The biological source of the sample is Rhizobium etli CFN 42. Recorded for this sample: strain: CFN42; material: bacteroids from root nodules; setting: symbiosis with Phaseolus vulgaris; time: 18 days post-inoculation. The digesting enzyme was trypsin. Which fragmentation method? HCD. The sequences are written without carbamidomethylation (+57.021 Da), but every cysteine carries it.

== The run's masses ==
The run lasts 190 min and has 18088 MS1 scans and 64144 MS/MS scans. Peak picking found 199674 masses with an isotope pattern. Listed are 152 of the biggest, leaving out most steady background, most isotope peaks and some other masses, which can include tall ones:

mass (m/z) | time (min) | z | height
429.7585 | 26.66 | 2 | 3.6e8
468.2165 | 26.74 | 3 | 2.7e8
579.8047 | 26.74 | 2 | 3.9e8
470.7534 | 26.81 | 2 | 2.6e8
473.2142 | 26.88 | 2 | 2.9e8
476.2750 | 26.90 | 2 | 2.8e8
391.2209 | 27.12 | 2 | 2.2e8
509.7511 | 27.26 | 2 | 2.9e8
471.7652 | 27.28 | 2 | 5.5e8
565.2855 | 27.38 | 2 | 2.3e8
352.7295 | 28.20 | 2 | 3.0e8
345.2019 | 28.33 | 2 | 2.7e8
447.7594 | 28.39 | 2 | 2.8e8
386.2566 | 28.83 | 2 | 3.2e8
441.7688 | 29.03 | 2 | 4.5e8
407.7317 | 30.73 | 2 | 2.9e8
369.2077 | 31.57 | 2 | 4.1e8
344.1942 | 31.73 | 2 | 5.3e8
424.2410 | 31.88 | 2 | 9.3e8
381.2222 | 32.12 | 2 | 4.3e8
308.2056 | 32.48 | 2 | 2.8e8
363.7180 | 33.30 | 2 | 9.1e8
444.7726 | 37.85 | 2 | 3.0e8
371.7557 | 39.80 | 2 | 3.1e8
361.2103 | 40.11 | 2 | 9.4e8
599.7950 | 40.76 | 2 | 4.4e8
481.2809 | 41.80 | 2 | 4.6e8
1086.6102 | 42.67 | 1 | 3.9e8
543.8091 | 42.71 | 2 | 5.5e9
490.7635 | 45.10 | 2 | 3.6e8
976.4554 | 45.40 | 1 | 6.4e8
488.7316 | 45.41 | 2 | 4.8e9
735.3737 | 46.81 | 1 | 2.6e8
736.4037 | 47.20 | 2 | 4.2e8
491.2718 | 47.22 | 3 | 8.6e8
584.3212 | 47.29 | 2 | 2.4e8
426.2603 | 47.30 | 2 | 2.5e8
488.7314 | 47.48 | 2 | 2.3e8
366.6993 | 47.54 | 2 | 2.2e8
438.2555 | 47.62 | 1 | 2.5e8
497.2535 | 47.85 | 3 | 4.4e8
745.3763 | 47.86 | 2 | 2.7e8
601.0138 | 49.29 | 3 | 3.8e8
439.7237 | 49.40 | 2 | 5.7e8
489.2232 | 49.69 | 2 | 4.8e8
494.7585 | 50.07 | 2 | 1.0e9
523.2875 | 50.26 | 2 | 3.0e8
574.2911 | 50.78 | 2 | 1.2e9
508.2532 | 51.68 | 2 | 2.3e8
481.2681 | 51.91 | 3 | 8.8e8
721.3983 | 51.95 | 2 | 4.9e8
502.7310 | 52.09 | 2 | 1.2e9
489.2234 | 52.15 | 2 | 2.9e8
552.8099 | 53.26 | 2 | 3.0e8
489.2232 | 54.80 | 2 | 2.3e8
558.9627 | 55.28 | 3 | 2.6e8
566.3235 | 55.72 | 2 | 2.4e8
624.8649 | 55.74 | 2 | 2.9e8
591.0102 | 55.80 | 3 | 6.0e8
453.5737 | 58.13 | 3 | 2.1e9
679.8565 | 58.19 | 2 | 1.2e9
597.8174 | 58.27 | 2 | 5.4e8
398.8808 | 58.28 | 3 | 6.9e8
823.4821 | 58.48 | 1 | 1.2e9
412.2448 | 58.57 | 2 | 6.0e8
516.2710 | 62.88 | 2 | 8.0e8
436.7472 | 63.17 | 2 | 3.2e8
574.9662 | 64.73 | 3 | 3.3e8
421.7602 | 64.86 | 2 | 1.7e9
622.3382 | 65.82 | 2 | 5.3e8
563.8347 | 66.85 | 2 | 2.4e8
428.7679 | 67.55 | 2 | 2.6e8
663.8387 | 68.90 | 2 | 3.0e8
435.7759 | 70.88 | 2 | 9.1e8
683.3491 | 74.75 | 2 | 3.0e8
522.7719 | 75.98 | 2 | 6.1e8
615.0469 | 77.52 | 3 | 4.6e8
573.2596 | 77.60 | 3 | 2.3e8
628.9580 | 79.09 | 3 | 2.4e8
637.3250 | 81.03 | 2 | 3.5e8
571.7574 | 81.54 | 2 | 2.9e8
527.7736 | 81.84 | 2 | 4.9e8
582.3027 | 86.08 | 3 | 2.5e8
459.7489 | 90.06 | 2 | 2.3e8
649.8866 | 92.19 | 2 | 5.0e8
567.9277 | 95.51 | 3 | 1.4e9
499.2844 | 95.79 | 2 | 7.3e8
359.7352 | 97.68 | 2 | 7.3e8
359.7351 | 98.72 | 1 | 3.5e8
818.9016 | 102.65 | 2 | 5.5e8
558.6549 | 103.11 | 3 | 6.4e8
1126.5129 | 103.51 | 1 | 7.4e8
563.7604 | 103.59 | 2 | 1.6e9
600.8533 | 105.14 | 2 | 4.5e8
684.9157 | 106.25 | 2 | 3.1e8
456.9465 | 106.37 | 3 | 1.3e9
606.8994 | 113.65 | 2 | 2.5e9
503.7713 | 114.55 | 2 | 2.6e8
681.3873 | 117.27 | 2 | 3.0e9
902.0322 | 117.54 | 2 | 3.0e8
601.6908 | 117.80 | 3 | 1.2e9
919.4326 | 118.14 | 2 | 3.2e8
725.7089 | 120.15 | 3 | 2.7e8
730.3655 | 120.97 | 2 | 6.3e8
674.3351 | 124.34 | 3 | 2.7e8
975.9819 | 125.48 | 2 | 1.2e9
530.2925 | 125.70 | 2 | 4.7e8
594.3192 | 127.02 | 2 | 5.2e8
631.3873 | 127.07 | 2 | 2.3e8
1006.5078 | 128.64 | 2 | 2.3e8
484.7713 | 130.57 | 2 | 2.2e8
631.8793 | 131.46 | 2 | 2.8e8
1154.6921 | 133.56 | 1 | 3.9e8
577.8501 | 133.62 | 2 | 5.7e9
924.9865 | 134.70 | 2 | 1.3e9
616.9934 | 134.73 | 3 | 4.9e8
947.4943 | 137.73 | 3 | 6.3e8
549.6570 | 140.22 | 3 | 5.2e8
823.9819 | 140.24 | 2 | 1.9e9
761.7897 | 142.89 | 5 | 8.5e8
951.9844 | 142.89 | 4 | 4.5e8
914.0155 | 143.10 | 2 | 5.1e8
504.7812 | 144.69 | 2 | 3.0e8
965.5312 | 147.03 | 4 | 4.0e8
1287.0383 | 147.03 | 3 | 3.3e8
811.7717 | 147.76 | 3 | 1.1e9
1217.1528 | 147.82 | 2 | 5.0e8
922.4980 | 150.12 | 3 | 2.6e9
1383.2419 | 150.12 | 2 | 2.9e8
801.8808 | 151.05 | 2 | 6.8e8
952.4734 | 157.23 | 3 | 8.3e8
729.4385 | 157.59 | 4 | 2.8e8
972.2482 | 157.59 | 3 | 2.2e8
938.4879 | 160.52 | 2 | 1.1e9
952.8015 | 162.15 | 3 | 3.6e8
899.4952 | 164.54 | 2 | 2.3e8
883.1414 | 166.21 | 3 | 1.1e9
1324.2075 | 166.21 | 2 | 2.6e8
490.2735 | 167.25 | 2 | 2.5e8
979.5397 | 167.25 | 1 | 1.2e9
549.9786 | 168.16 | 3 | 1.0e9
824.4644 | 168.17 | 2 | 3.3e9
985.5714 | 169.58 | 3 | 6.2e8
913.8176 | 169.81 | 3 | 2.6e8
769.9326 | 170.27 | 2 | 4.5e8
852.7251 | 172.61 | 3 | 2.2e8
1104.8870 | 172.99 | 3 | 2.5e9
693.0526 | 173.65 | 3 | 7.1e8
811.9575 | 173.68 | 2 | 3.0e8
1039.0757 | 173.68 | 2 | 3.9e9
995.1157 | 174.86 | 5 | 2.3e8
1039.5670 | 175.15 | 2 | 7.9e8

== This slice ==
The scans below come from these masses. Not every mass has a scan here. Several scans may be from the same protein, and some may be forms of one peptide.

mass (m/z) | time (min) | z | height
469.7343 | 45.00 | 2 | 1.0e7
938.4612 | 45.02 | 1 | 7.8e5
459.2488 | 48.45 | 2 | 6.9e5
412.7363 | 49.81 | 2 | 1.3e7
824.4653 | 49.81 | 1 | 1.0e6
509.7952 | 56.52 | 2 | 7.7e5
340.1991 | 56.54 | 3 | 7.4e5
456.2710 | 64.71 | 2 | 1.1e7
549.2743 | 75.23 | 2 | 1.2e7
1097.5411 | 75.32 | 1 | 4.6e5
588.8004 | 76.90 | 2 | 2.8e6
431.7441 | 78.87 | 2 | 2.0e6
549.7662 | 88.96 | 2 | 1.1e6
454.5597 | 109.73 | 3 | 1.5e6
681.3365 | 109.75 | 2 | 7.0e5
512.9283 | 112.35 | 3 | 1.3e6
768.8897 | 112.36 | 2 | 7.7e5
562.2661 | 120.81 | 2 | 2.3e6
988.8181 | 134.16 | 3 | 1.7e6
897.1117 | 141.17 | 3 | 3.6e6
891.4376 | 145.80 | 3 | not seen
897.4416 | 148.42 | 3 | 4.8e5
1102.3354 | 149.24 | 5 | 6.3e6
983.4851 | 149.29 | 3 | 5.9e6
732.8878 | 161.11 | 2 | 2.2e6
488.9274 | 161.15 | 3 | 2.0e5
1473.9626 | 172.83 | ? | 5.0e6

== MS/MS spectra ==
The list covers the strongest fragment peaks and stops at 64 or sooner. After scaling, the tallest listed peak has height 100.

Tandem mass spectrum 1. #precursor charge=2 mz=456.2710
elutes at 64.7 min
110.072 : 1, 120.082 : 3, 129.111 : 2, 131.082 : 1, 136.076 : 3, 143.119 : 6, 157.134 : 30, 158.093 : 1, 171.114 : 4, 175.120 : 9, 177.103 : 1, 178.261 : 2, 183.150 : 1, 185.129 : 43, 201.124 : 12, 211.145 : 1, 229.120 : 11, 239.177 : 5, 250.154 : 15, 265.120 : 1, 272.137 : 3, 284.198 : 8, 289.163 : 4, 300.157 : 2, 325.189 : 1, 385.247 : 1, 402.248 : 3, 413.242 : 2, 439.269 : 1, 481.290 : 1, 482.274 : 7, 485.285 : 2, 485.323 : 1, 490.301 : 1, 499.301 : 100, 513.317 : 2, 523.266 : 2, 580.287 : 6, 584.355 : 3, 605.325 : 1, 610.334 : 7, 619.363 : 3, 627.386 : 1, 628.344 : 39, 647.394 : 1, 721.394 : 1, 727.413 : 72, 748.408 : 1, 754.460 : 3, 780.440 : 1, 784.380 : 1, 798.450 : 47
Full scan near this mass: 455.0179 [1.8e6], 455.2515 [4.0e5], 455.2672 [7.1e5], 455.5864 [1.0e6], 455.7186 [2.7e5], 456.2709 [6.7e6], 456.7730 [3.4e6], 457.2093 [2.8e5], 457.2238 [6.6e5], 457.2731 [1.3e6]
Call: IAVEPLNR (99%)
Protein: Epimerase protein (RHE_PF00382, Q2JYR4)
Peak labels:
m/z 143.119: AV-28 internal
m/z 157.134: a(2)
m/z 158.093: y(1)-17
m/z 171.114: AV internal
m/z 175.120: y(1)
m/z 183.150: PL-28 internal
m/z 185.129: b(2)
m/z 201.124: VE-28 internal
m/z 211.145: PL internal
m/z 229.120: VE internal
m/z 250.154: y(4)^2+
m/z 272.137: y(2)-17
m/z 284.198: b(3)
m/z 289.163: y(2)
m/z 300.157: AVE internal
m/z 325.189: PLN internal
m/z 385.247: a(4)
m/z 402.248: y(3)
m/z 413.242: b(4)
m/z 481.290: y(4)-18
m/z 482.274: y(4)-17
m/z 499.301: y(4)
m/z 610.334: y(5)-18
m/z 628.344: y(5)
m/z 727.413: y(6)
m/z 780.440: y(7)-18
m/z 798.450: y(7)

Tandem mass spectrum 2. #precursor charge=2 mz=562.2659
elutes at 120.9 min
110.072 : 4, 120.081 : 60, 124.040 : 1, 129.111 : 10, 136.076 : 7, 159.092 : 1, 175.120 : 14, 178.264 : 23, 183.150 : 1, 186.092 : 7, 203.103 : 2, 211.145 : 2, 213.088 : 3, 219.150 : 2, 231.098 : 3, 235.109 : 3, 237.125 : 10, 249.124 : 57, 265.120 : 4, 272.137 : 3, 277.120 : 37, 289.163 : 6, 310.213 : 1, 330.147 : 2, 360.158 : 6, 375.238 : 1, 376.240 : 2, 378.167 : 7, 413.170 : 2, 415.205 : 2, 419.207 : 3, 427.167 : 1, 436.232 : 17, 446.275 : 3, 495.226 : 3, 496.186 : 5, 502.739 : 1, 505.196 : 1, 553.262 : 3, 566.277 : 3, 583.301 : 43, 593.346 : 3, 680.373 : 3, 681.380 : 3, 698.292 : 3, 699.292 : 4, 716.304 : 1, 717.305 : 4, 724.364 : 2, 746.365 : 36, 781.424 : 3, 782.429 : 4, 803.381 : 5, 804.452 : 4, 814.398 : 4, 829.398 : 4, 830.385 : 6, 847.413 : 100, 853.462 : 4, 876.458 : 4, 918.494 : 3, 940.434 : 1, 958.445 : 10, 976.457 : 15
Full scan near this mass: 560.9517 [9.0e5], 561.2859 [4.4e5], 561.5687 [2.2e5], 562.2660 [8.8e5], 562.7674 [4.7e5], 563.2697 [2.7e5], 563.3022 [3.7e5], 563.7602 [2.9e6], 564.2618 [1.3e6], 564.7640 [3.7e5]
Call: FETYFFNR (99%)
Protein: Epimerase protein (RHE_PF00382, Q2JYR4)
Peak labels:
m/z 120.081: immonium F
m/z 136.076: immonium Y
m/z 175.120: y(1)
m/z 203.103: ET-28 internal
m/z 213.088: ET-18 internal
m/z 231.098: ET internal
m/z 237.125: TY-28 internal
m/z 249.124: a(2)
m/z 265.120: TY internal
m/z 272.137: y(2)-17
m/z 277.120: b(2)
m/z 289.163: y(2)
m/z 360.158: b(3)-18
m/z 378.167: b(3)
m/z 415.205: y(6)-18^2+
m/z 419.207: y(3)-17
m/z 436.232: y(3)
m/z 553.262: p-18^2+
m/z 566.277: y(4)-17
m/z 583.301: y(4)
m/z 746.365: y(5)
m/z 829.398: y(6)-18
m/z 830.385: y(6)-17
m/z 847.413: y(6)
m/z 958.445: y(7)-18
m/z 976.457: y(7)
Probably mixed in: HFAGSDTLATSFALSR (3+, m/z 560.95): y(3) 375.238, y(4) 446.275, y(5) 593.346, y(6) 680.373, b(7) 716.304, y(7) 781.424

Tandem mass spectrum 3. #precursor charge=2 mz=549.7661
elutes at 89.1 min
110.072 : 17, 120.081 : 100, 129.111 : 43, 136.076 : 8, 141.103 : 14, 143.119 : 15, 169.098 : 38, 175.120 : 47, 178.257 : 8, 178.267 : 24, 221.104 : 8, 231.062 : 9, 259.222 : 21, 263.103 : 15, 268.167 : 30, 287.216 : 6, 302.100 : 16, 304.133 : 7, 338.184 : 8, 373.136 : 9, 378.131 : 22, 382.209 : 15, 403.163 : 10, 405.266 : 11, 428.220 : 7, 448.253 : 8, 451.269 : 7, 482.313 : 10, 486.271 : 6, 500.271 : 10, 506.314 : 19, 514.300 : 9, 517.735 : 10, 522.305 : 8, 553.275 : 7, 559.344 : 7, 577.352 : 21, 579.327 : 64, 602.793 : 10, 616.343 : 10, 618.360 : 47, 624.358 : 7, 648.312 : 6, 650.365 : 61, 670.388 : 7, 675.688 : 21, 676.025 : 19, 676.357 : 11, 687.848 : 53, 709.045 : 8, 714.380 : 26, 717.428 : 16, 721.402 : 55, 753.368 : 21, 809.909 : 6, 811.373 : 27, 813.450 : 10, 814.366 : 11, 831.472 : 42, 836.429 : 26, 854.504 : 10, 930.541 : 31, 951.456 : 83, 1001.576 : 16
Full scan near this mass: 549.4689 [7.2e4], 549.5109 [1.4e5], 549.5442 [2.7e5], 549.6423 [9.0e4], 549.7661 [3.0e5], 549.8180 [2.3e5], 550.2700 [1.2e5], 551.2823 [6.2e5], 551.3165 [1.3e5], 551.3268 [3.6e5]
Call: FN[Deamidated]DAAGALYR (99%)
Protein: Valine--tRNA ligase (valS, Q2K982)
Peak labels:
m/z 120.081: immonium F
m/z 136.076: immonium Y
m/z 175.120: y(1)
m/z 263.103: b(2)
m/z 302.100: N[Deamidated]DA internal
m/z 338.184: y(2)
m/z 373.136: N[Deamidated]DAA internal
m/z 378.131: b(3)
m/z 451.269: y(3)
m/z 522.305: y(4)
m/z 579.327: y(5)
m/z 650.365: y(6)
m/z 721.402: y(7)
m/z 836.429: y(8)
m/z 951.456: y(9)

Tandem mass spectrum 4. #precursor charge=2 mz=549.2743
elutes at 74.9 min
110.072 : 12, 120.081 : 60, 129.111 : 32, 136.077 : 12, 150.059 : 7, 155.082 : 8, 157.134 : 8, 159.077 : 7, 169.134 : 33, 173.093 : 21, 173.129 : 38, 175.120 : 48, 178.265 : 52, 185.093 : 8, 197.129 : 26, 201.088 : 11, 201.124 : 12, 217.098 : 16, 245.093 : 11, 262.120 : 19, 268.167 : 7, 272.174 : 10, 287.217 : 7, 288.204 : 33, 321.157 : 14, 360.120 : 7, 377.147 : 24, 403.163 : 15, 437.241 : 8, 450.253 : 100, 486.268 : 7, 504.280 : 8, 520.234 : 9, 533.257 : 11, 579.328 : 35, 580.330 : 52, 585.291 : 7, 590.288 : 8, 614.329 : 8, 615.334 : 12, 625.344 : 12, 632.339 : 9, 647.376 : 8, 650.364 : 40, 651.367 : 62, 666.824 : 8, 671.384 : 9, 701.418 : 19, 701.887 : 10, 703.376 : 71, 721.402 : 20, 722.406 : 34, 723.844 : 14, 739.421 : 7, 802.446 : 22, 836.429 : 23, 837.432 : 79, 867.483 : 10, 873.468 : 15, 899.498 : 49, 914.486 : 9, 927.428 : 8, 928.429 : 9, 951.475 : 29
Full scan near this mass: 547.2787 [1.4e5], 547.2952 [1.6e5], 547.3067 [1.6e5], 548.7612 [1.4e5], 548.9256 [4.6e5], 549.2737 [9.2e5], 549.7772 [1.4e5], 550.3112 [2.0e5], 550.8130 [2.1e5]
Relative to scan 3, the neutral mass is about 0.98 Da lighter. The peaks in common include that scan's y(1), y(5), y(6), y(7) and y(8). Moved by the same mass: that scan's b(2) to 262.120, b(3) to 377.147.
Call: FNDAAGALYR (99%)
Protein: Valine--tRNA ligase (valS, Q2K982)
Peak labels:
m/z 120.081: immonium F
m/z 136.077: immonium Y
m/z 175.120: y(1)
m/z 245.093: b(2)-17
m/z 262.120: b(2)
m/z 321.157: y(2)-17
m/z 360.120: b(3)-17
m/z 377.147: b(3)
m/z 579.328: y(5)
m/z 650.364: y(6)
m/z 721.402: y(7)
m/z 836.429: y(8)

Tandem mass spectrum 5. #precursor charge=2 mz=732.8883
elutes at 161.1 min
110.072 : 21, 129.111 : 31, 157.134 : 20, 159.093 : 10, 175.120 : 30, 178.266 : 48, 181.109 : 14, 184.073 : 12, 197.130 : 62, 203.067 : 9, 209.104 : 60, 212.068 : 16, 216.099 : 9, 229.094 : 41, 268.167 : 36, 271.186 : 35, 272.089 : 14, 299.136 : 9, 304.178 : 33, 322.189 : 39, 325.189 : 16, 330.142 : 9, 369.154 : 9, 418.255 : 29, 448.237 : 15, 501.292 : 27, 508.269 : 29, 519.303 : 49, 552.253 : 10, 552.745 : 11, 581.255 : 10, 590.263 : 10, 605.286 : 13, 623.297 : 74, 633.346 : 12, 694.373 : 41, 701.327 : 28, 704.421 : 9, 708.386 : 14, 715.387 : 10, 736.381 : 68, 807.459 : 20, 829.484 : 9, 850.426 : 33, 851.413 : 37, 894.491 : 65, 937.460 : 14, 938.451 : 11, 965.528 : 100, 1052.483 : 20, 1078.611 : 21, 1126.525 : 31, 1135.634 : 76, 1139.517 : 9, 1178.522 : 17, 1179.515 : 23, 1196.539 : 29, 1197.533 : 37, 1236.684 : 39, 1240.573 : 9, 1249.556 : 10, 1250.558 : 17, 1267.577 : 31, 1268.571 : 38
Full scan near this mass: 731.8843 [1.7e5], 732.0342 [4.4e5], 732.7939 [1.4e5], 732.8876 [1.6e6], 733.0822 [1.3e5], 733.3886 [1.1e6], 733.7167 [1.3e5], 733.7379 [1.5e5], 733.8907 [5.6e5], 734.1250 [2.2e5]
Call: NNTGLASIFVAAMR (99%)
Protein: Tol-Pal system protein TolQ (tolQ, Q2K4L4)
Peak labels:
m/z 175.120: y(1)
m/z 212.068: b(2)-17
m/z 229.094: b(2)
m/z 330.142: b(3)
m/z 369.154: b(4)-18
m/z 448.237: y(4)
m/z 694.373: y(6)
m/z 807.459: y(7)
m/z 894.491: y(8)
m/z 965.528: y(9)
m/z 1078.611: y(10)
m/z 1135.634: y(11)
m/z 1236.684: y(12)

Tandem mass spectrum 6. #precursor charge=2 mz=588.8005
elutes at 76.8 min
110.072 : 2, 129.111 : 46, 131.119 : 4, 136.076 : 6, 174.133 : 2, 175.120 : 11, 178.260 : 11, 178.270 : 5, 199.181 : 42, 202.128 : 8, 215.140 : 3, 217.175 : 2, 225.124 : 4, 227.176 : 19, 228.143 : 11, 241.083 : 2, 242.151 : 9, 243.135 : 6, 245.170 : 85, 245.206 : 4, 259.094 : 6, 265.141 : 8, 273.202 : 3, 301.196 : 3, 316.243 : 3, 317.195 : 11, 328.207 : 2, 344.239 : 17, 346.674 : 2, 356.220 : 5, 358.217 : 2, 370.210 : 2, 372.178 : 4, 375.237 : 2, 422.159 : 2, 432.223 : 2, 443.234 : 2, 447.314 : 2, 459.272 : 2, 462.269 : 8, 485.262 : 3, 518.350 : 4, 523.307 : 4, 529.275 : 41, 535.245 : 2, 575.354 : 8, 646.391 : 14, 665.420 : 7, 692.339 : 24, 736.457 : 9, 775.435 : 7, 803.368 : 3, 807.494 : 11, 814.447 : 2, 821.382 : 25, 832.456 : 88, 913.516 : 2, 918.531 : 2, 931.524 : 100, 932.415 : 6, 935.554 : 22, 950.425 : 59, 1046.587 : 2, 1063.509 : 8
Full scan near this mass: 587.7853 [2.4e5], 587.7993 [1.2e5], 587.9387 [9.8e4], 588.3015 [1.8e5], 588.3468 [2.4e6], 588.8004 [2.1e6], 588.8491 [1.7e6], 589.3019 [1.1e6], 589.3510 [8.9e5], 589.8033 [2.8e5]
Call: LLEEYPDAAR (99%)
Protein: cAMP-dependent kinase protein (RHE_CH03969, Q2K372)
Peak labels:
m/z 136.076: immonium Y
m/z 175.120: y(1)
m/z 199.181: a(2)
m/z 227.176: b(2)
m/z 265.141: y(5)^2+
m/z 317.195: y(3)
m/z 346.674: y(6)^2+
m/z 356.220: b(3)
m/z 372.178: LEE internal
m/z 422.159: EEY internal
m/z 432.223: y(4)
m/z 485.262: b(4)
m/z 529.275: y(5)
m/z 535.245: LEEY internal
m/z 692.339: y(6)
m/z 803.368: y(7)-18
m/z 821.382: y(7)
m/z 932.415: y(8)-18
m/z 950.425: y(8)
m/z 1063.509: y(9)

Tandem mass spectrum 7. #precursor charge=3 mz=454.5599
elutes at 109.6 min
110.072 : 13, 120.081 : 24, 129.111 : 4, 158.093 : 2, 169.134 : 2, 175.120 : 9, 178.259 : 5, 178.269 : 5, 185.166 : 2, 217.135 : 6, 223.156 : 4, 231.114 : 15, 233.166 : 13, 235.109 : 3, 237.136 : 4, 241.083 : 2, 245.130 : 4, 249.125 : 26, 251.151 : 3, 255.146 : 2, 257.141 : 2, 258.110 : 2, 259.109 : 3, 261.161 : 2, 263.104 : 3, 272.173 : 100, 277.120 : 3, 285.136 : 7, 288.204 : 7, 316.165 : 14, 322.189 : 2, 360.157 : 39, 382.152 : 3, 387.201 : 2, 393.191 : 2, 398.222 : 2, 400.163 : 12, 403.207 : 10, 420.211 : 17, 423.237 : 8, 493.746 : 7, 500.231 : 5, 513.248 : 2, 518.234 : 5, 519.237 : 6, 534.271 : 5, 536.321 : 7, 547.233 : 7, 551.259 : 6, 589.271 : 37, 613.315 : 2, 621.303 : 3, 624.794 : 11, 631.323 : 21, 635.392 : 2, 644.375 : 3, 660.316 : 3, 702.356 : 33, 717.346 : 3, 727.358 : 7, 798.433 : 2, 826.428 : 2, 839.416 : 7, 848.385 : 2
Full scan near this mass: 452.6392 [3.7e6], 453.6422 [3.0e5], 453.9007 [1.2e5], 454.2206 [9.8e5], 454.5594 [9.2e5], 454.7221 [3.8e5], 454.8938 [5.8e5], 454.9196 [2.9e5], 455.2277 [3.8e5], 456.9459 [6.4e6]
Call: LFDFHIADNNR (99%)
Protein: Epimerase protein (RHE_PF00382, Q2JYR4)
Peak labels:
m/z 110.072: immonium H
m/z 120.081: immonium F
m/z 158.093: y(1)-17
m/z 175.120: y(1)
m/z 233.166: a(2)
m/z 261.161: b(2)
m/z 322.189: HIA internal
m/z 387.201: b(6)^2+
m/z 398.222: FHI internal
m/z 400.163: DFH internal
m/z 403.207: y(3)
m/z 420.211: y(7)^2+
m/z 493.746: y(8)^2+
m/z 513.248: DFHI internal
m/z 518.234: y(4)
m/z 547.233: FDFH internal
m/z 551.259: y(9)^2+
m/z 589.271: y(5)
m/z 624.794: y(10)^2+
m/z 660.316: b(5)
m/z 702.356: y(6)
m/z 826.428: b(7)-18
m/z 839.416: y(7)

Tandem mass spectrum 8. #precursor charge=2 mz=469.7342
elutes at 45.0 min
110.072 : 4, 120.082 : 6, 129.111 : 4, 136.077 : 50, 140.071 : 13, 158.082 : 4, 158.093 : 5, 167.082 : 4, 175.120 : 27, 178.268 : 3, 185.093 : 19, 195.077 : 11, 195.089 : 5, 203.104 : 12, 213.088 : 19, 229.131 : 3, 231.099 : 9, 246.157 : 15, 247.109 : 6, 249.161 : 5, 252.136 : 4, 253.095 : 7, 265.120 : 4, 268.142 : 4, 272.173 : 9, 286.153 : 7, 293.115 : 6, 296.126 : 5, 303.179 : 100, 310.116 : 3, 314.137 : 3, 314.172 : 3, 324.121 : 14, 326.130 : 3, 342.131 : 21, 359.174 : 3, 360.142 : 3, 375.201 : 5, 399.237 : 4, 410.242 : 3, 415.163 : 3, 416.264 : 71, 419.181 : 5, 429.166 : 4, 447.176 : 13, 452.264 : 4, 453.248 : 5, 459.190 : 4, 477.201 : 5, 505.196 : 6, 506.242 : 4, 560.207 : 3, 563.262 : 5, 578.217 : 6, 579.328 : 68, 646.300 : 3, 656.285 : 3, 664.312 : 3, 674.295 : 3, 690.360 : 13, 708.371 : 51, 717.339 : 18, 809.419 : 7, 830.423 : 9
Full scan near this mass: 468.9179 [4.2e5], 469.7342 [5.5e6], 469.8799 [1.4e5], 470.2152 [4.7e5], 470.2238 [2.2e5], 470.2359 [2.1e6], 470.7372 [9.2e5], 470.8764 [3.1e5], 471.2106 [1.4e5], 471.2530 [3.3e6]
Call: ETEYLGAR (99%)
Protein: Tol-Pal system protein TolQ (tolQ, Q2K4L4)
Peak labels:
m/z 136.077: immonium Y
m/z 158.093: y(1)-17
m/z 175.120: y(1)
m/z 203.104: a(2)
m/z 213.088: b(2)-18
m/z 229.131: y(2)-17
m/z 231.099: b(2)
m/z 246.157: y(2)
m/z 265.120: EY-28 internal
m/z 286.153: y(3)-17
m/z 293.115: EY internal
m/z 303.179: y(3)
m/z 342.131: b(3)-18
m/z 360.142: b(3)
m/z 399.237: y(4)-17
m/z 416.264: y(4)
m/z 505.196: b(4)-18
m/z 579.328: y(5)
m/z 690.360: y(6)-18
m/z 708.371: y(6)
m/z 809.419: y(7)

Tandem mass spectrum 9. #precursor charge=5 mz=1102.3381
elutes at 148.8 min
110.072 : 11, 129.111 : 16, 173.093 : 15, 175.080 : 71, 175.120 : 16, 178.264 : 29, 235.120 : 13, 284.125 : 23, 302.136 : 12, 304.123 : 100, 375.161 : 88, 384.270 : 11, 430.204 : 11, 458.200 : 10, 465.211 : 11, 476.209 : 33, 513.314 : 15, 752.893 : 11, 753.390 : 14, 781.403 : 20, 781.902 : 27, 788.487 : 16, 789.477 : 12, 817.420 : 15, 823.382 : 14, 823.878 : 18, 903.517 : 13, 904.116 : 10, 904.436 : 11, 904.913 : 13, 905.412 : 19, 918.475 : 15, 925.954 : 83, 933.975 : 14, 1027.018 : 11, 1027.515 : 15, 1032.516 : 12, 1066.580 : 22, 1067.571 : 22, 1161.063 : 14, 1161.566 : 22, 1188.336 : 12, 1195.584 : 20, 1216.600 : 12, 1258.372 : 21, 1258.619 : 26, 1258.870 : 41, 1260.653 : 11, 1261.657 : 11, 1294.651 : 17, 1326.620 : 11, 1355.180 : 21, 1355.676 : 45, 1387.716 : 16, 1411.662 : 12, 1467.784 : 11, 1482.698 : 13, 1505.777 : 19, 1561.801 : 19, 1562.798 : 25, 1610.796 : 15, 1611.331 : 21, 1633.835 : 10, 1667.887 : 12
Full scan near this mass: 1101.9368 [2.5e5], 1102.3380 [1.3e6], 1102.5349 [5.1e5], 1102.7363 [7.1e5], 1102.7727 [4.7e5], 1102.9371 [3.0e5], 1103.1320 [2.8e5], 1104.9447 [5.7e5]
Call: no peptide assigned

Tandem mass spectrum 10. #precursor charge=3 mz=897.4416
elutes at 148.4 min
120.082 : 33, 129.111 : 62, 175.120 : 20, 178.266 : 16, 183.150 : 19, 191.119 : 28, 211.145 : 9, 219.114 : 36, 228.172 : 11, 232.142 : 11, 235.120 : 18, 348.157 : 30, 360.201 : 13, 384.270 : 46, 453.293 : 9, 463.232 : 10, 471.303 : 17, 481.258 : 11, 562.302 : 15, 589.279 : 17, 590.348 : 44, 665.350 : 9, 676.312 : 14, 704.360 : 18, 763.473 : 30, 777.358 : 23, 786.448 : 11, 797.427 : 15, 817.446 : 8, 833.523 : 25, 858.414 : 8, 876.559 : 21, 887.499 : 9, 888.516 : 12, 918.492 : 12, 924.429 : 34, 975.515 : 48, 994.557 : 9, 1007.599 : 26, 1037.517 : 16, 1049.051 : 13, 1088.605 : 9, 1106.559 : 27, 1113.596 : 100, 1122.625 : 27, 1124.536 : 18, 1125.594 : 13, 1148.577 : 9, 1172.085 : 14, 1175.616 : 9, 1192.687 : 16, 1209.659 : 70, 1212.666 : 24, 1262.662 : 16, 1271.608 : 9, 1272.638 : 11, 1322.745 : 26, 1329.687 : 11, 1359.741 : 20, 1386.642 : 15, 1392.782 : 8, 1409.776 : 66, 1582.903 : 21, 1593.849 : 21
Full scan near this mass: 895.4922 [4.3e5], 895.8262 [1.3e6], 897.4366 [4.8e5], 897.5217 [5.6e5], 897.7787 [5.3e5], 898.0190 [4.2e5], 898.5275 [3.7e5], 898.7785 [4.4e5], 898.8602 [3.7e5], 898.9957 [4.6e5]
Call: FAEM[Oxidation]NGARSDPHFVPEAAELTINR with an M+2 precursor (75%); alternatively FAEM[Oxidation]N[Deamidated]GARSDPHFVPEAAELTINR with an M+1 precursor (15%)
Protein: a variant or close relative of Valine--tRNA ligase (valS, Q2K982)
Peak labels for the first candidate:
m/z 120.082: immonium F
m/z 175.120: y(1)
m/z 191.119: a(2)
m/z 219.114: b(2)
m/z 348.157: b(3)
m/z 481.258: PHFV internal
m/z 797.427: y(14)^2+
m/z 887.499: y(8)
m/z 1113.596: y(10)
m/z 1212.666: y(11)
m/z 1359.741: y(12)
m/z 1593.849: y(14)

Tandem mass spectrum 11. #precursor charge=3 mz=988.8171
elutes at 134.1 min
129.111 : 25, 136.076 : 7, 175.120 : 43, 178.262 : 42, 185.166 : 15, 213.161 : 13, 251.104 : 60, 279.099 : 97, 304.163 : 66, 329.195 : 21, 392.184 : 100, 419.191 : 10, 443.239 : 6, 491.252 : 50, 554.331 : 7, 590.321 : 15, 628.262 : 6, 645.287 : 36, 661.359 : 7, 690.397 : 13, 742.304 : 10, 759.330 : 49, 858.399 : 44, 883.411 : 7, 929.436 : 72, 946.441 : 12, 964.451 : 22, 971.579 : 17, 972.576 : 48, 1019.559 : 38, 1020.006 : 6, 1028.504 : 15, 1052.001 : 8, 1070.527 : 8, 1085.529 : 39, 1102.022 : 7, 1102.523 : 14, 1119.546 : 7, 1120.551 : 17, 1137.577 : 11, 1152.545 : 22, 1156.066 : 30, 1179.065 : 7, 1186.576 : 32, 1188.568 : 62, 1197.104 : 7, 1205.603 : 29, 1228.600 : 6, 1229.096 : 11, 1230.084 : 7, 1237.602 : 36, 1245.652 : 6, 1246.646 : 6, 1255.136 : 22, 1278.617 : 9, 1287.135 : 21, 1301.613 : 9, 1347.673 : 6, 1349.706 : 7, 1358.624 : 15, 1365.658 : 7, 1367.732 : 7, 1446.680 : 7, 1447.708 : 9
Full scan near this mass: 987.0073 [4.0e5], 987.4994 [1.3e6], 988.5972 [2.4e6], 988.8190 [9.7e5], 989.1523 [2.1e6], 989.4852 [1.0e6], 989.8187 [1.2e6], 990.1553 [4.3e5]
Call: DYIVVATTRPETM[Oxidation]LGDTGVAVNPEDER (99%)
Protein: Valine--tRNA ligase (valS, Q2K982)
Peak labels:
m/z 136.076: immonium Y
m/z 175.120: y(1)
m/z 185.166: IV-28 internal
m/z 213.161: IV internal
m/z 251.104: a(2)
m/z 279.099: b(2)
m/z 304.163: y(2)
m/z 392.184: b(3)
m/z 419.191: y(3)
m/z 491.252: b(4)
m/z 590.321: b(5)
m/z 628.262: y(5)-17
m/z 645.287: y(5)
m/z 661.359: b(6)
m/z 742.304: y(6)-17
m/z 759.330: y(6)
m/z 858.399: y(7)
m/z 929.436: y(8)
m/z 964.451: y(18)-18^2+
m/z 1019.559: b(9)
m/z 1028.504: y(9)
m/z 1085.529: y(10)
m/z 1102.022: y(20)^2+
m/z 1102.523: y(20)^2+ isotope
m/z 1120.551: y(21)-64^2+
m/z 1152.545: y(21)^2+
m/z 1179.065: y(22)-18^2+
m/z 1186.576: y(11)
m/z 1205.603: y(23)-64^2+
m/z 1229.096: y(23)-17^2+
m/z 1237.602: y(23)^2+
m/z 1245.652: b(11)
m/z 1246.646: b(11) isotope
m/z 1255.136: y(24)-64^2+
m/z 1278.617: y(24)-17^2+
m/z 1287.135: y(24)^2+
m/z 1301.613: y(12)
m/z 1358.624: y(13)

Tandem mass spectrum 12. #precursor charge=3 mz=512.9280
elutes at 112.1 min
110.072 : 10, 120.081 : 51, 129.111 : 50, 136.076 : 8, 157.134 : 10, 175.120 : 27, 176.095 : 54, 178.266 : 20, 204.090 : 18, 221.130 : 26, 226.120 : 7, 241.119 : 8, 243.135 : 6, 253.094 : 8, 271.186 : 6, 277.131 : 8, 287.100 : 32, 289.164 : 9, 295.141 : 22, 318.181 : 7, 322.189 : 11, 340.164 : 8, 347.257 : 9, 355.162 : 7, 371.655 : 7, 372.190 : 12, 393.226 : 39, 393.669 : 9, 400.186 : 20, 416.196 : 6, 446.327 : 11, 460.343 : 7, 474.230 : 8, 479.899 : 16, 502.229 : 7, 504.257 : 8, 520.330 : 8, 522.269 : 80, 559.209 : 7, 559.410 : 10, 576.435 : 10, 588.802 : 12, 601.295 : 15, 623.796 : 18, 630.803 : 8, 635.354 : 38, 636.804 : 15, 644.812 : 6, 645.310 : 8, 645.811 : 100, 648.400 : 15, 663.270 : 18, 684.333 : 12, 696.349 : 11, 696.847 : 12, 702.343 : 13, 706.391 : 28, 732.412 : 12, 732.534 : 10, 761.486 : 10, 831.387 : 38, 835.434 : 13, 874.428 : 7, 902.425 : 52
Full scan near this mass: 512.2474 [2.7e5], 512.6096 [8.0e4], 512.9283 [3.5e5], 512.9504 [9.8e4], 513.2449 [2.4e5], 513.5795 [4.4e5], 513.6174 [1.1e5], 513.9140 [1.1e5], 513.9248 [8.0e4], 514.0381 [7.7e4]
Call: TERDVTEALEAFR (99%)
Protein: Valine--tRNA ligase (valS, Q2K982)
Peak labels:
m/z 120.081: immonium F
m/z 175.120: y(1)
m/z 318.181: y(5)^2+
m/z 322.189: y(2)
m/z 393.226: y(3)
m/z 416.196: b(7)^2+
m/z 474.230: a(4)
m/z 502.229: b(4)
m/z 504.257: y(4)-18
m/z 522.269: y(4)
m/z 601.295: b(5)
m/z 635.354: y(5)
m/z 684.333: b(6)-18
m/z 702.343: b(6)
m/z 706.391: y(6)
m/z 831.387: b(7)
m/z 835.434: y(7)
m/z 874.428: a(8)
m/z 902.425: b(8)

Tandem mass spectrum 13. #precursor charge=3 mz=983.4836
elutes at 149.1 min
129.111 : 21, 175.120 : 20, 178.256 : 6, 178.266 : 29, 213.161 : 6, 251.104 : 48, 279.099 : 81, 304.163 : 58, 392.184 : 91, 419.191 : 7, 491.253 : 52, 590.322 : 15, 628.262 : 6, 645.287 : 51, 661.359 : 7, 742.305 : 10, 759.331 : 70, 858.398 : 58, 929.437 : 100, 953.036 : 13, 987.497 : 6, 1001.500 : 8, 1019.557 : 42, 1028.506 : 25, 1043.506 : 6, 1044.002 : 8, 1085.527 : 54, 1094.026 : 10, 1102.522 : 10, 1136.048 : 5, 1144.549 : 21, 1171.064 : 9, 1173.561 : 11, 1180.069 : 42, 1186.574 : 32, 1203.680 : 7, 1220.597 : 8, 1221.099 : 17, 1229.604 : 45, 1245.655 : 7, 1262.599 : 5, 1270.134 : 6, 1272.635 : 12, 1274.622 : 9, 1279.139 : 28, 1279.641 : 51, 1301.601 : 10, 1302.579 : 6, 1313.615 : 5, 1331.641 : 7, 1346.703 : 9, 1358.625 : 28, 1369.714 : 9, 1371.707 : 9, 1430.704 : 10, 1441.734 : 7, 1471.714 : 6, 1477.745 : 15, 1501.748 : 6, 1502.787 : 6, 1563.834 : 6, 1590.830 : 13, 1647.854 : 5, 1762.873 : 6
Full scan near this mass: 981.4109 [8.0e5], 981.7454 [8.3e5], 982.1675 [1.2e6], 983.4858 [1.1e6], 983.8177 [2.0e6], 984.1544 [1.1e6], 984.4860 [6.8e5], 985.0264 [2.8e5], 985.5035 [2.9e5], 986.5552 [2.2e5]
Against scan 11, the neutral mass is about 16.00 Da lighter. The peaks in common include that scan's y(6), y(7), y(8), y(9), y(10), y(11), y(12) and y(13). Moved by the same mass, divided by the ion's charge: that scan's y(20)^2+ to 1094.026, y(21)^2+ to 1144.549, y(23)^2+ to 1229.604, y(24)^2+ to 1279.139.
Call: DYIVVATTRPETMLGDTGVAVNPEDER (99%)
Protein: Valine--tRNA ligase (valS, Q2K982)
Peak labels:
m/z 175.120: y(1)
m/z 213.161: IV internal
m/z 251.104: a(2)
m/z 279.099: b(2)
m/z 304.163: y(2)
m/z 392.184: b(3)
m/z 419.191: y(3)
m/z 491.253: b(4)
m/z 590.322: b(5)
m/z 628.262: y(5)-17
m/z 645.287: y(5)
m/z 661.359: b(6)
m/z 742.305: y(6)-17
m/z 759.331: y(6)
m/z 858.398: y(7)
m/z 929.437: y(8)
m/z 1001.500: b(19)-18^2+
m/z 1019.557: b(9)
m/z 1028.506: y(9)
m/z 1043.506: y(19)^2+
m/z 1044.002: y(19)^2+ isotope
m/z 1085.527: y(10)
m/z 1094.026: y(20)^2+
m/z 1136.048: y(21)-17^2+
m/z 1144.549: y(21)^2+
m/z 1171.064: y(22)-18^2+
m/z 1180.069: y(22)^2+
m/z 1186.574: y(11)
m/z 1220.597: y(23)-18^2+
m/z 1221.099: y(23)-17^2+
m/z 1229.604: y(23)^2+
m/z 1245.655: b(11)
m/z 1270.134: y(24)-18^2+
m/z 1279.139: y(24)^2+
m/z 1279.641: y(24)^2+ isotope
m/z 1301.601: y(12)
m/z 1346.703: b(12)
m/z 1358.625: y(13)
m/z 1471.714: y(14)
m/z 1477.745: b(13)
m/z 1590.830: b(14)
m/z 1647.854: b(15)
m/z 1762.873: b(16)

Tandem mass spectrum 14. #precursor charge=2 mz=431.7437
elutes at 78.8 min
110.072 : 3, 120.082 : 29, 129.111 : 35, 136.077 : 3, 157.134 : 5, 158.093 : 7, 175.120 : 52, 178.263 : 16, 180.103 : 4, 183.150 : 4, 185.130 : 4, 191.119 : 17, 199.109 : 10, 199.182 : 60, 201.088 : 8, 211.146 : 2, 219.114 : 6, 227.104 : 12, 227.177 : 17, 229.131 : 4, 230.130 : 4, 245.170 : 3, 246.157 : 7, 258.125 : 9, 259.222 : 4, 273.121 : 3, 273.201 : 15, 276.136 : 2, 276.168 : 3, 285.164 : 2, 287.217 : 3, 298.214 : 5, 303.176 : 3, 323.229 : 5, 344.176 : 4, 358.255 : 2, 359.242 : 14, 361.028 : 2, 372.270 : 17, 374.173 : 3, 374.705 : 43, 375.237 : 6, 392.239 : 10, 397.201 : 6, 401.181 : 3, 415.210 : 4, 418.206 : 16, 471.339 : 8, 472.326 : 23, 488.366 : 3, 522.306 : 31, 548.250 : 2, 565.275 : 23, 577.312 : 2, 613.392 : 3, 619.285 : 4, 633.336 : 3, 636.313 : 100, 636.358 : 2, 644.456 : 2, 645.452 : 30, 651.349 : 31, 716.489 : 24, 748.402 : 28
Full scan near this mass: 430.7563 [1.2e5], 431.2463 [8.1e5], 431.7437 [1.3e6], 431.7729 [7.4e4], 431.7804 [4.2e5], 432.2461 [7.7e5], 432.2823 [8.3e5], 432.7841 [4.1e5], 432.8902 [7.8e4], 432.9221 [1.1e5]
Call: LIAFGADR (80%)
Protein: cAMP-dependent kinase protein (RHE_CH03969, Q2K372), if the peptide is right
Peak labels:
m/z 120.082: immonium F
m/z 158.093: y(1)-17
m/z 175.120: y(1)
m/z 199.182: a(2)
m/z 227.177: b(2)
m/z 273.121: y(2)-17
m/z 276.136: AFG internal
m/z 298.214: b(3)
m/z 401.181: y(4)-17
m/z 418.206: y(4)
m/z 548.250: y(5)-17
m/z 565.275: y(5)
m/z 619.285: y(6)-17
m/z 636.313: y(6)

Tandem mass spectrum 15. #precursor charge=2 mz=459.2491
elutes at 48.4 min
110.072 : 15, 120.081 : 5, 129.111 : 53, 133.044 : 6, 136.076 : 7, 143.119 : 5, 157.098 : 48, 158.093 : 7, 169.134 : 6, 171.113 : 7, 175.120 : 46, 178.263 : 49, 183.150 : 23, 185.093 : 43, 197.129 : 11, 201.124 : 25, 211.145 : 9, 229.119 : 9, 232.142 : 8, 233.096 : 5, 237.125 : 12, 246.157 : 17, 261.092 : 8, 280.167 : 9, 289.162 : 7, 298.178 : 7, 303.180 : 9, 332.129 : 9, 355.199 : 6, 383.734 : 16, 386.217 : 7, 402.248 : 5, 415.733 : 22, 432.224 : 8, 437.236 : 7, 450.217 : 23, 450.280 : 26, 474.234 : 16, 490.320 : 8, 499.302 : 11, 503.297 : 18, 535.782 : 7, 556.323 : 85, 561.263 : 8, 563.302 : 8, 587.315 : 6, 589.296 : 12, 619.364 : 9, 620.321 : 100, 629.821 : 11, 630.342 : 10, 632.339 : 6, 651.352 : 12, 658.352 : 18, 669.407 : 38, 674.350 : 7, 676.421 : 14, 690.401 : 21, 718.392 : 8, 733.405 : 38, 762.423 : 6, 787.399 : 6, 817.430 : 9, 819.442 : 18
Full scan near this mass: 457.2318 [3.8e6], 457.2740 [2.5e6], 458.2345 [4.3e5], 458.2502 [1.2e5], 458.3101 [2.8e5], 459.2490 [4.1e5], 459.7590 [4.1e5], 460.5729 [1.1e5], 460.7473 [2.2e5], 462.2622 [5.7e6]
Call: SPIGLQM[Oxidation]R (99%)
Protein: Tol-Pal system protein TolQ (tolQ, Q2K4L4)
Peak labels:
m/z 157.098: a(2)
m/z 158.093: y(1)-17
m/z 175.120: y(1)
m/z 185.093: b(2)
m/z 280.167: b(3)-18
m/z 298.178: b(3)
m/z 355.199: b(4)
m/z 383.734: y(7)-64^2+
m/z 386.217: y(3)-64
m/z 415.733: y(7)^2+
m/z 450.217: y(3)
m/z 499.302: y(4)-64
m/z 556.323: y(5)-64
m/z 563.302: y(4)
m/z 620.321: y(5)
m/z 669.407: y(6)-64
m/z 733.405: y(6)

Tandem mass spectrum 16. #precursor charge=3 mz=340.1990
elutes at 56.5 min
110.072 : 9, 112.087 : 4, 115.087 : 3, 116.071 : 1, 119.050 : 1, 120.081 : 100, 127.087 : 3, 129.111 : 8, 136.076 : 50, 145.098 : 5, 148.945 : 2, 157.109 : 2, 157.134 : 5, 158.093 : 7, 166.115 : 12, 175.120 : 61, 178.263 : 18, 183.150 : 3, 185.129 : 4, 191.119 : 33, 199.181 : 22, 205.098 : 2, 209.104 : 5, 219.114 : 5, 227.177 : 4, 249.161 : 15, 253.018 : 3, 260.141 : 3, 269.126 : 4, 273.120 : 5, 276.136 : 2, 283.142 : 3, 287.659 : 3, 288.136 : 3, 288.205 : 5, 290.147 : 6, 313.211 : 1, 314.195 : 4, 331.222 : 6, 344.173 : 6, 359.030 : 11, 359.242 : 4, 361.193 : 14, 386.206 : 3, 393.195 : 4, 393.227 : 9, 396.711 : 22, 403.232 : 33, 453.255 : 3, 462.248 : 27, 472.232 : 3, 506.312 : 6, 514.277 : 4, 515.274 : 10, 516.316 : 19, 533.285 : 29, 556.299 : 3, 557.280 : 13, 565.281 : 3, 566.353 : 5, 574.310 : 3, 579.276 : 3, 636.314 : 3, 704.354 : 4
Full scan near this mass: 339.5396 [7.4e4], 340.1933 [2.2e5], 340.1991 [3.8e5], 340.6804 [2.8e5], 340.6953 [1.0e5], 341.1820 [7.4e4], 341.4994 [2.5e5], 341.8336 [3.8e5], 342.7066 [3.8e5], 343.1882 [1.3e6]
Call: LIAFGADRR (99%)
Protein: cAMP-dependent kinase protein (RHE_CH03969, Q2K372)
Peak labels:
m/z 112.087: immonium R-17
m/z 120.081: immonium F
m/z 157.109: y(1)-18
m/z 157.134: IA-28 internal
m/z 158.093: y(1)-17
m/z 166.115: y(2)^2+
m/z 175.120: y(1)
m/z 185.129: IA internal
m/z 191.119: AF-28 internal
m/z 199.181: a(2)
m/z 205.098: FG internal
m/z 219.114: AF internal
m/z 227.177: b(2)
m/z 276.136: AFG internal
m/z 287.659: y(5)^2+
m/z 313.211: y(2)-18
m/z 314.195: y(2)-17
m/z 331.222: y(2)
m/z 361.193: y(6)^2+
m/z 396.711: y(7)^2+
m/z 453.255: y(8)^2+
m/z 556.299: y(5)-18
m/z 557.280: y(5)-17
m/z 574.310: y(5)
m/z 704.354: y(6)-17

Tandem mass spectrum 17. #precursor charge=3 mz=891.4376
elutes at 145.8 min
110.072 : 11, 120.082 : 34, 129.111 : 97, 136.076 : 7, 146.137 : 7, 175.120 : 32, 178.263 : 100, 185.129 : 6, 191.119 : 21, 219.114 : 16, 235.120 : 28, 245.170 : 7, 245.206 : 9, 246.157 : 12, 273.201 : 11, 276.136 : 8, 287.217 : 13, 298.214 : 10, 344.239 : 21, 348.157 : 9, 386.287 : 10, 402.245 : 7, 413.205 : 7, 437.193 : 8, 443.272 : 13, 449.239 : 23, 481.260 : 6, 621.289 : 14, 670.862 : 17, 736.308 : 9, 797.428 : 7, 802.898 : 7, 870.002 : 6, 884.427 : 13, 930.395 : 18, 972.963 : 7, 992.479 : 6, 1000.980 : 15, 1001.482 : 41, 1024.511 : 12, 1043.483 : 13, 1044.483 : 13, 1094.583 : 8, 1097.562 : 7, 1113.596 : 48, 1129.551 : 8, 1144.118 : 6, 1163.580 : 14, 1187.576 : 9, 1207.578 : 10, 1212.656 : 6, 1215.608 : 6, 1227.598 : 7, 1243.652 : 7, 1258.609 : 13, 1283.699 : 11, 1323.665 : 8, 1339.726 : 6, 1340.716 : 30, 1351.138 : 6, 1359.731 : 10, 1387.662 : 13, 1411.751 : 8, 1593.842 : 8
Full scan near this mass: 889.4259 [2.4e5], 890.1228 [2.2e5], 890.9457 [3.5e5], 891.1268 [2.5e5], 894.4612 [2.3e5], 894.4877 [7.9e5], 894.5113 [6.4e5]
Call: FAEMNGARSDPHFVPEAAELTINR (90%)
Protein: a variant or close relative of Valine--tRNA ligase (valS, Q2K982)
Peak labels:
m/z 110.072: immonium H
m/z 120.082: immonium F
m/z 175.120: y(1)
m/z 191.119: a(2)
m/z 219.114: b(2)
m/z 348.157: b(3)
m/z 402.245: y(3)
m/z 481.260: PHFV internal
m/z 797.428: y(14)^2+
m/z 1097.562: y(20)^2+
m/z 1113.596: y(10)
m/z 1212.656: y(11)
m/z 1227.598: y(22)^2+
m/z 1359.731: y(12)
m/z 1593.842: y(14)

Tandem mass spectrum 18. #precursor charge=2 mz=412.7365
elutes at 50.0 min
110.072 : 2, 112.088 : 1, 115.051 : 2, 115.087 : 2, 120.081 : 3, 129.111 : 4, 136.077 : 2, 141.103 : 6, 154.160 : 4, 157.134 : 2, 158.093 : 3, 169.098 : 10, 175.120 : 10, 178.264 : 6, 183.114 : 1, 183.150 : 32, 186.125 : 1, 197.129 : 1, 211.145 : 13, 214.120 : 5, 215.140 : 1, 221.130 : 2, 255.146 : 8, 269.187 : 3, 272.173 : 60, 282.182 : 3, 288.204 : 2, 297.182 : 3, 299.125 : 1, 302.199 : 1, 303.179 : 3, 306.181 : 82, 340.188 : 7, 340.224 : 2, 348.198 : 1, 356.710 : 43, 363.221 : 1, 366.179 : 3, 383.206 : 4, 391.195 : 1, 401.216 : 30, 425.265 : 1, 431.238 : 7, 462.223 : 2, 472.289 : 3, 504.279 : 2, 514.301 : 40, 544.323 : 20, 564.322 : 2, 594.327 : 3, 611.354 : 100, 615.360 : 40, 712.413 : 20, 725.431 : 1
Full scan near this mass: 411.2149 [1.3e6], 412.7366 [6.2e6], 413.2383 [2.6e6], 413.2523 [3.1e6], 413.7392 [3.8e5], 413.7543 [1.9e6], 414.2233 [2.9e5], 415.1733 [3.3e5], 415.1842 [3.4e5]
Call: GGVPIEPR (99%)
Protein: Valine--tRNA ligase (valS, Q2K982)
Peak labels:
m/z 112.088: immonium R-17
m/z 115.051: b(2)
m/z 158.093: y(1)-17
m/z 175.120: y(1)
m/z 186.125: a(3)
m/z 197.129: VP internal
m/z 214.120: b(3)
m/z 255.146: y(2)-17
m/z 272.173: y(2)
m/z 306.181: y(5)^2+
m/z 340.188: PIE internal
m/z 383.206: y(3)-18
m/z 401.216: y(3)
m/z 514.301: y(4)
m/z 594.327: y(5)-17
m/z 611.354: y(5)
Probably mixed in: LPALQQR (2+, m/z 413.25): b(2) 211.145, b(3) 282.182, y(2) 303.179, y(3) 431.238, y(4) 544.323, y(5) 615.360, y(6) 712.413

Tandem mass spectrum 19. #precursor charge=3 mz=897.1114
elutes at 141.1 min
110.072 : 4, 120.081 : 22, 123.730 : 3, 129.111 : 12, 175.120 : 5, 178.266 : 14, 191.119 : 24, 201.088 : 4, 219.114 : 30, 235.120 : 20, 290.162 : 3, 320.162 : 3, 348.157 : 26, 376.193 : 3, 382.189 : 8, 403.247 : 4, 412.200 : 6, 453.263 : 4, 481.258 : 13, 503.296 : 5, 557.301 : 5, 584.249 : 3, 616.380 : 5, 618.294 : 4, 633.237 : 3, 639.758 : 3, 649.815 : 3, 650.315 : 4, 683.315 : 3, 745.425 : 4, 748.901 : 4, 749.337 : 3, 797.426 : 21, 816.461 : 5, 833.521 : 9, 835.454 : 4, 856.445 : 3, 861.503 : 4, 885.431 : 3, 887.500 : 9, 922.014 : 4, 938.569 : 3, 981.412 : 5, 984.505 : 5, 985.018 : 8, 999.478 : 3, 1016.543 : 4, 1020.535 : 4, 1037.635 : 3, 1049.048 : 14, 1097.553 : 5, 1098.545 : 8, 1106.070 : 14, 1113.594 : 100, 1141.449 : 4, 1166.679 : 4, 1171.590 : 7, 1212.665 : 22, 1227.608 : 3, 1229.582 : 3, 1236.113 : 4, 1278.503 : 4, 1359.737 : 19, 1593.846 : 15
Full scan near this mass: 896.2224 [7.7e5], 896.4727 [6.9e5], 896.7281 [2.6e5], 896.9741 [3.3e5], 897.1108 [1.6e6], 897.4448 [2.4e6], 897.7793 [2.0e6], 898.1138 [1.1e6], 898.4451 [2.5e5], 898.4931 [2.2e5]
Call: FAEM[Oxidation]NGARSDPHFVPEAAELTINR with an M+1 precursor (85%)
Protein: a variant or close relative of Valine--tRNA ligase (valS, Q2K982)
Peak labels:
m/z 110.072: immonium H
m/z 120.081: immonium F
m/z 175.120: y(1)
m/z 191.119: a(2)
m/z 201.088: AE internal
m/z 219.114: b(2)
m/z 235.120: PH internal
m/z 320.162: a(3)
m/z 348.157: b(3)
m/z 382.189: PHF internal
m/z 481.258: PHFV internal
m/z 503.296: y(4)
m/z 557.301: y(10)^2+
m/z 616.380: y(5)
m/z 745.425: y(6)
m/z 748.901: y(13)^2+
m/z 797.426: y(14)^2+
m/z 816.461: y(7)
m/z 887.500: y(8)
m/z 1016.543: y(9)
m/z 1097.553: y(20)^2+
m/z 1113.594: y(10)
m/z 1212.665: y(11)
m/z 1359.737: y(12)
m/z 1593.846: y(14)

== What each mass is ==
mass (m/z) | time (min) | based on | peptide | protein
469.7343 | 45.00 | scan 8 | ETEYLGAR | tolQ
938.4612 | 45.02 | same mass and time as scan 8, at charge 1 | ETEYLGAR | tolQ
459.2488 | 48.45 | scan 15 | SPIGLQM[Oxidation]R | tolQ
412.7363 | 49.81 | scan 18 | GGVPIEPR | valS
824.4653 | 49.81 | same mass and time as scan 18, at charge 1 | GGVPIEPR | valS
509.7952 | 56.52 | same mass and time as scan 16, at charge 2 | LIAFGADRR | cAMP-dependent kinase protein (Q2K372)
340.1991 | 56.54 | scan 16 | LIAFGADRR | cAMP-dependent kinase protein (Q2K372)
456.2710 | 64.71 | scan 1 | IAVEPLNR | Epimerase protein (Q2JYR4)
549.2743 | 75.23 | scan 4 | FNDAAGALYR | valS
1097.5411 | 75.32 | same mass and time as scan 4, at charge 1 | FNDAAGALYR | valS
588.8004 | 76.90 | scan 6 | LLEEYPDAAR | cAMP-dependent kinase protein (Q2K372)
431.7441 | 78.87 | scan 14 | LIAFGADR (uncertain) | cAMP-dependent kinase protein (Q2K372), if the peptide is right
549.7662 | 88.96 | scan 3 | FN[Deamidated]DAAGALYR | valS
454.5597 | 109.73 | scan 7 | LFDFHIADNNR | Epimerase protein (Q2JYR4)
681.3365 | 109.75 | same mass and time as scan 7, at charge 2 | LFDFHIADNNR | Epimerase protein (Q2JYR4)
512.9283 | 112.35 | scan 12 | TERDVTEALEAFR | valS
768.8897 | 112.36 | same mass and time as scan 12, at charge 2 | TERDVTEALEAFR | valS
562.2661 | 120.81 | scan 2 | FETYFFNR | Epimerase protein (Q2JYR4)
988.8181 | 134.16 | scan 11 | DYIVVATTRPETM[Oxidation]LGDTGVAVNPEDER | valS
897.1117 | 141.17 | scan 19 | FAEM[Oxidation]NGARSDPHFVPEAAELTINR with an M+1 precursor | a variant or close relative of valS
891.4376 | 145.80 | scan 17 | FAEMNGARSDPHFVPEAAELTINR | a variant or close relative of valS
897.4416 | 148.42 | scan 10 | FAEM[Oxidation]NGARSDPHFVPEAAELTINR with an M+2 precursor (uncertain) | a variant or close relative of valS
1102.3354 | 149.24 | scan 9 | unassigned | -
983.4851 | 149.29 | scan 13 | DYIVVATTRPETMLGDTGVAVNPEDER | valS
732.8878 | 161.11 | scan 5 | NNTGLASIFVAAMR | tolQ
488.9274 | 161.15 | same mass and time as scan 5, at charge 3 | NNTGLASIFVAAMR | tolQ
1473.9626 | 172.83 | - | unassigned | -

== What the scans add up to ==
- Scans 1, 2 and 7: 3 peptides of Epimerase protein (RHE_PF00382, Q2JYR4). These scans cover residues 138-153 and 195-205 of its 295 residues.
- Scans 3, 4, 10, 11, 12, 13, 17, 18 and 19: 5 peptides of Valine--tRNA ligase (valS, Q2K982) or of its close relatives.
- Scans 5, 8 and 15: 3 peptides of Tol-Pal system protein TolQ (tolQ, Q2K4L4). These scans cover residues 82-95, 107-114 and 126-133 of its 239 residues.
- Scans 6 and 16: 2 peptides of cAMP-dependent kinase protein (RHE_CH03969, Q2K372). These scans cover residues 26-34 and 117-126 of its 151 residues. Scan 14 may belong here too.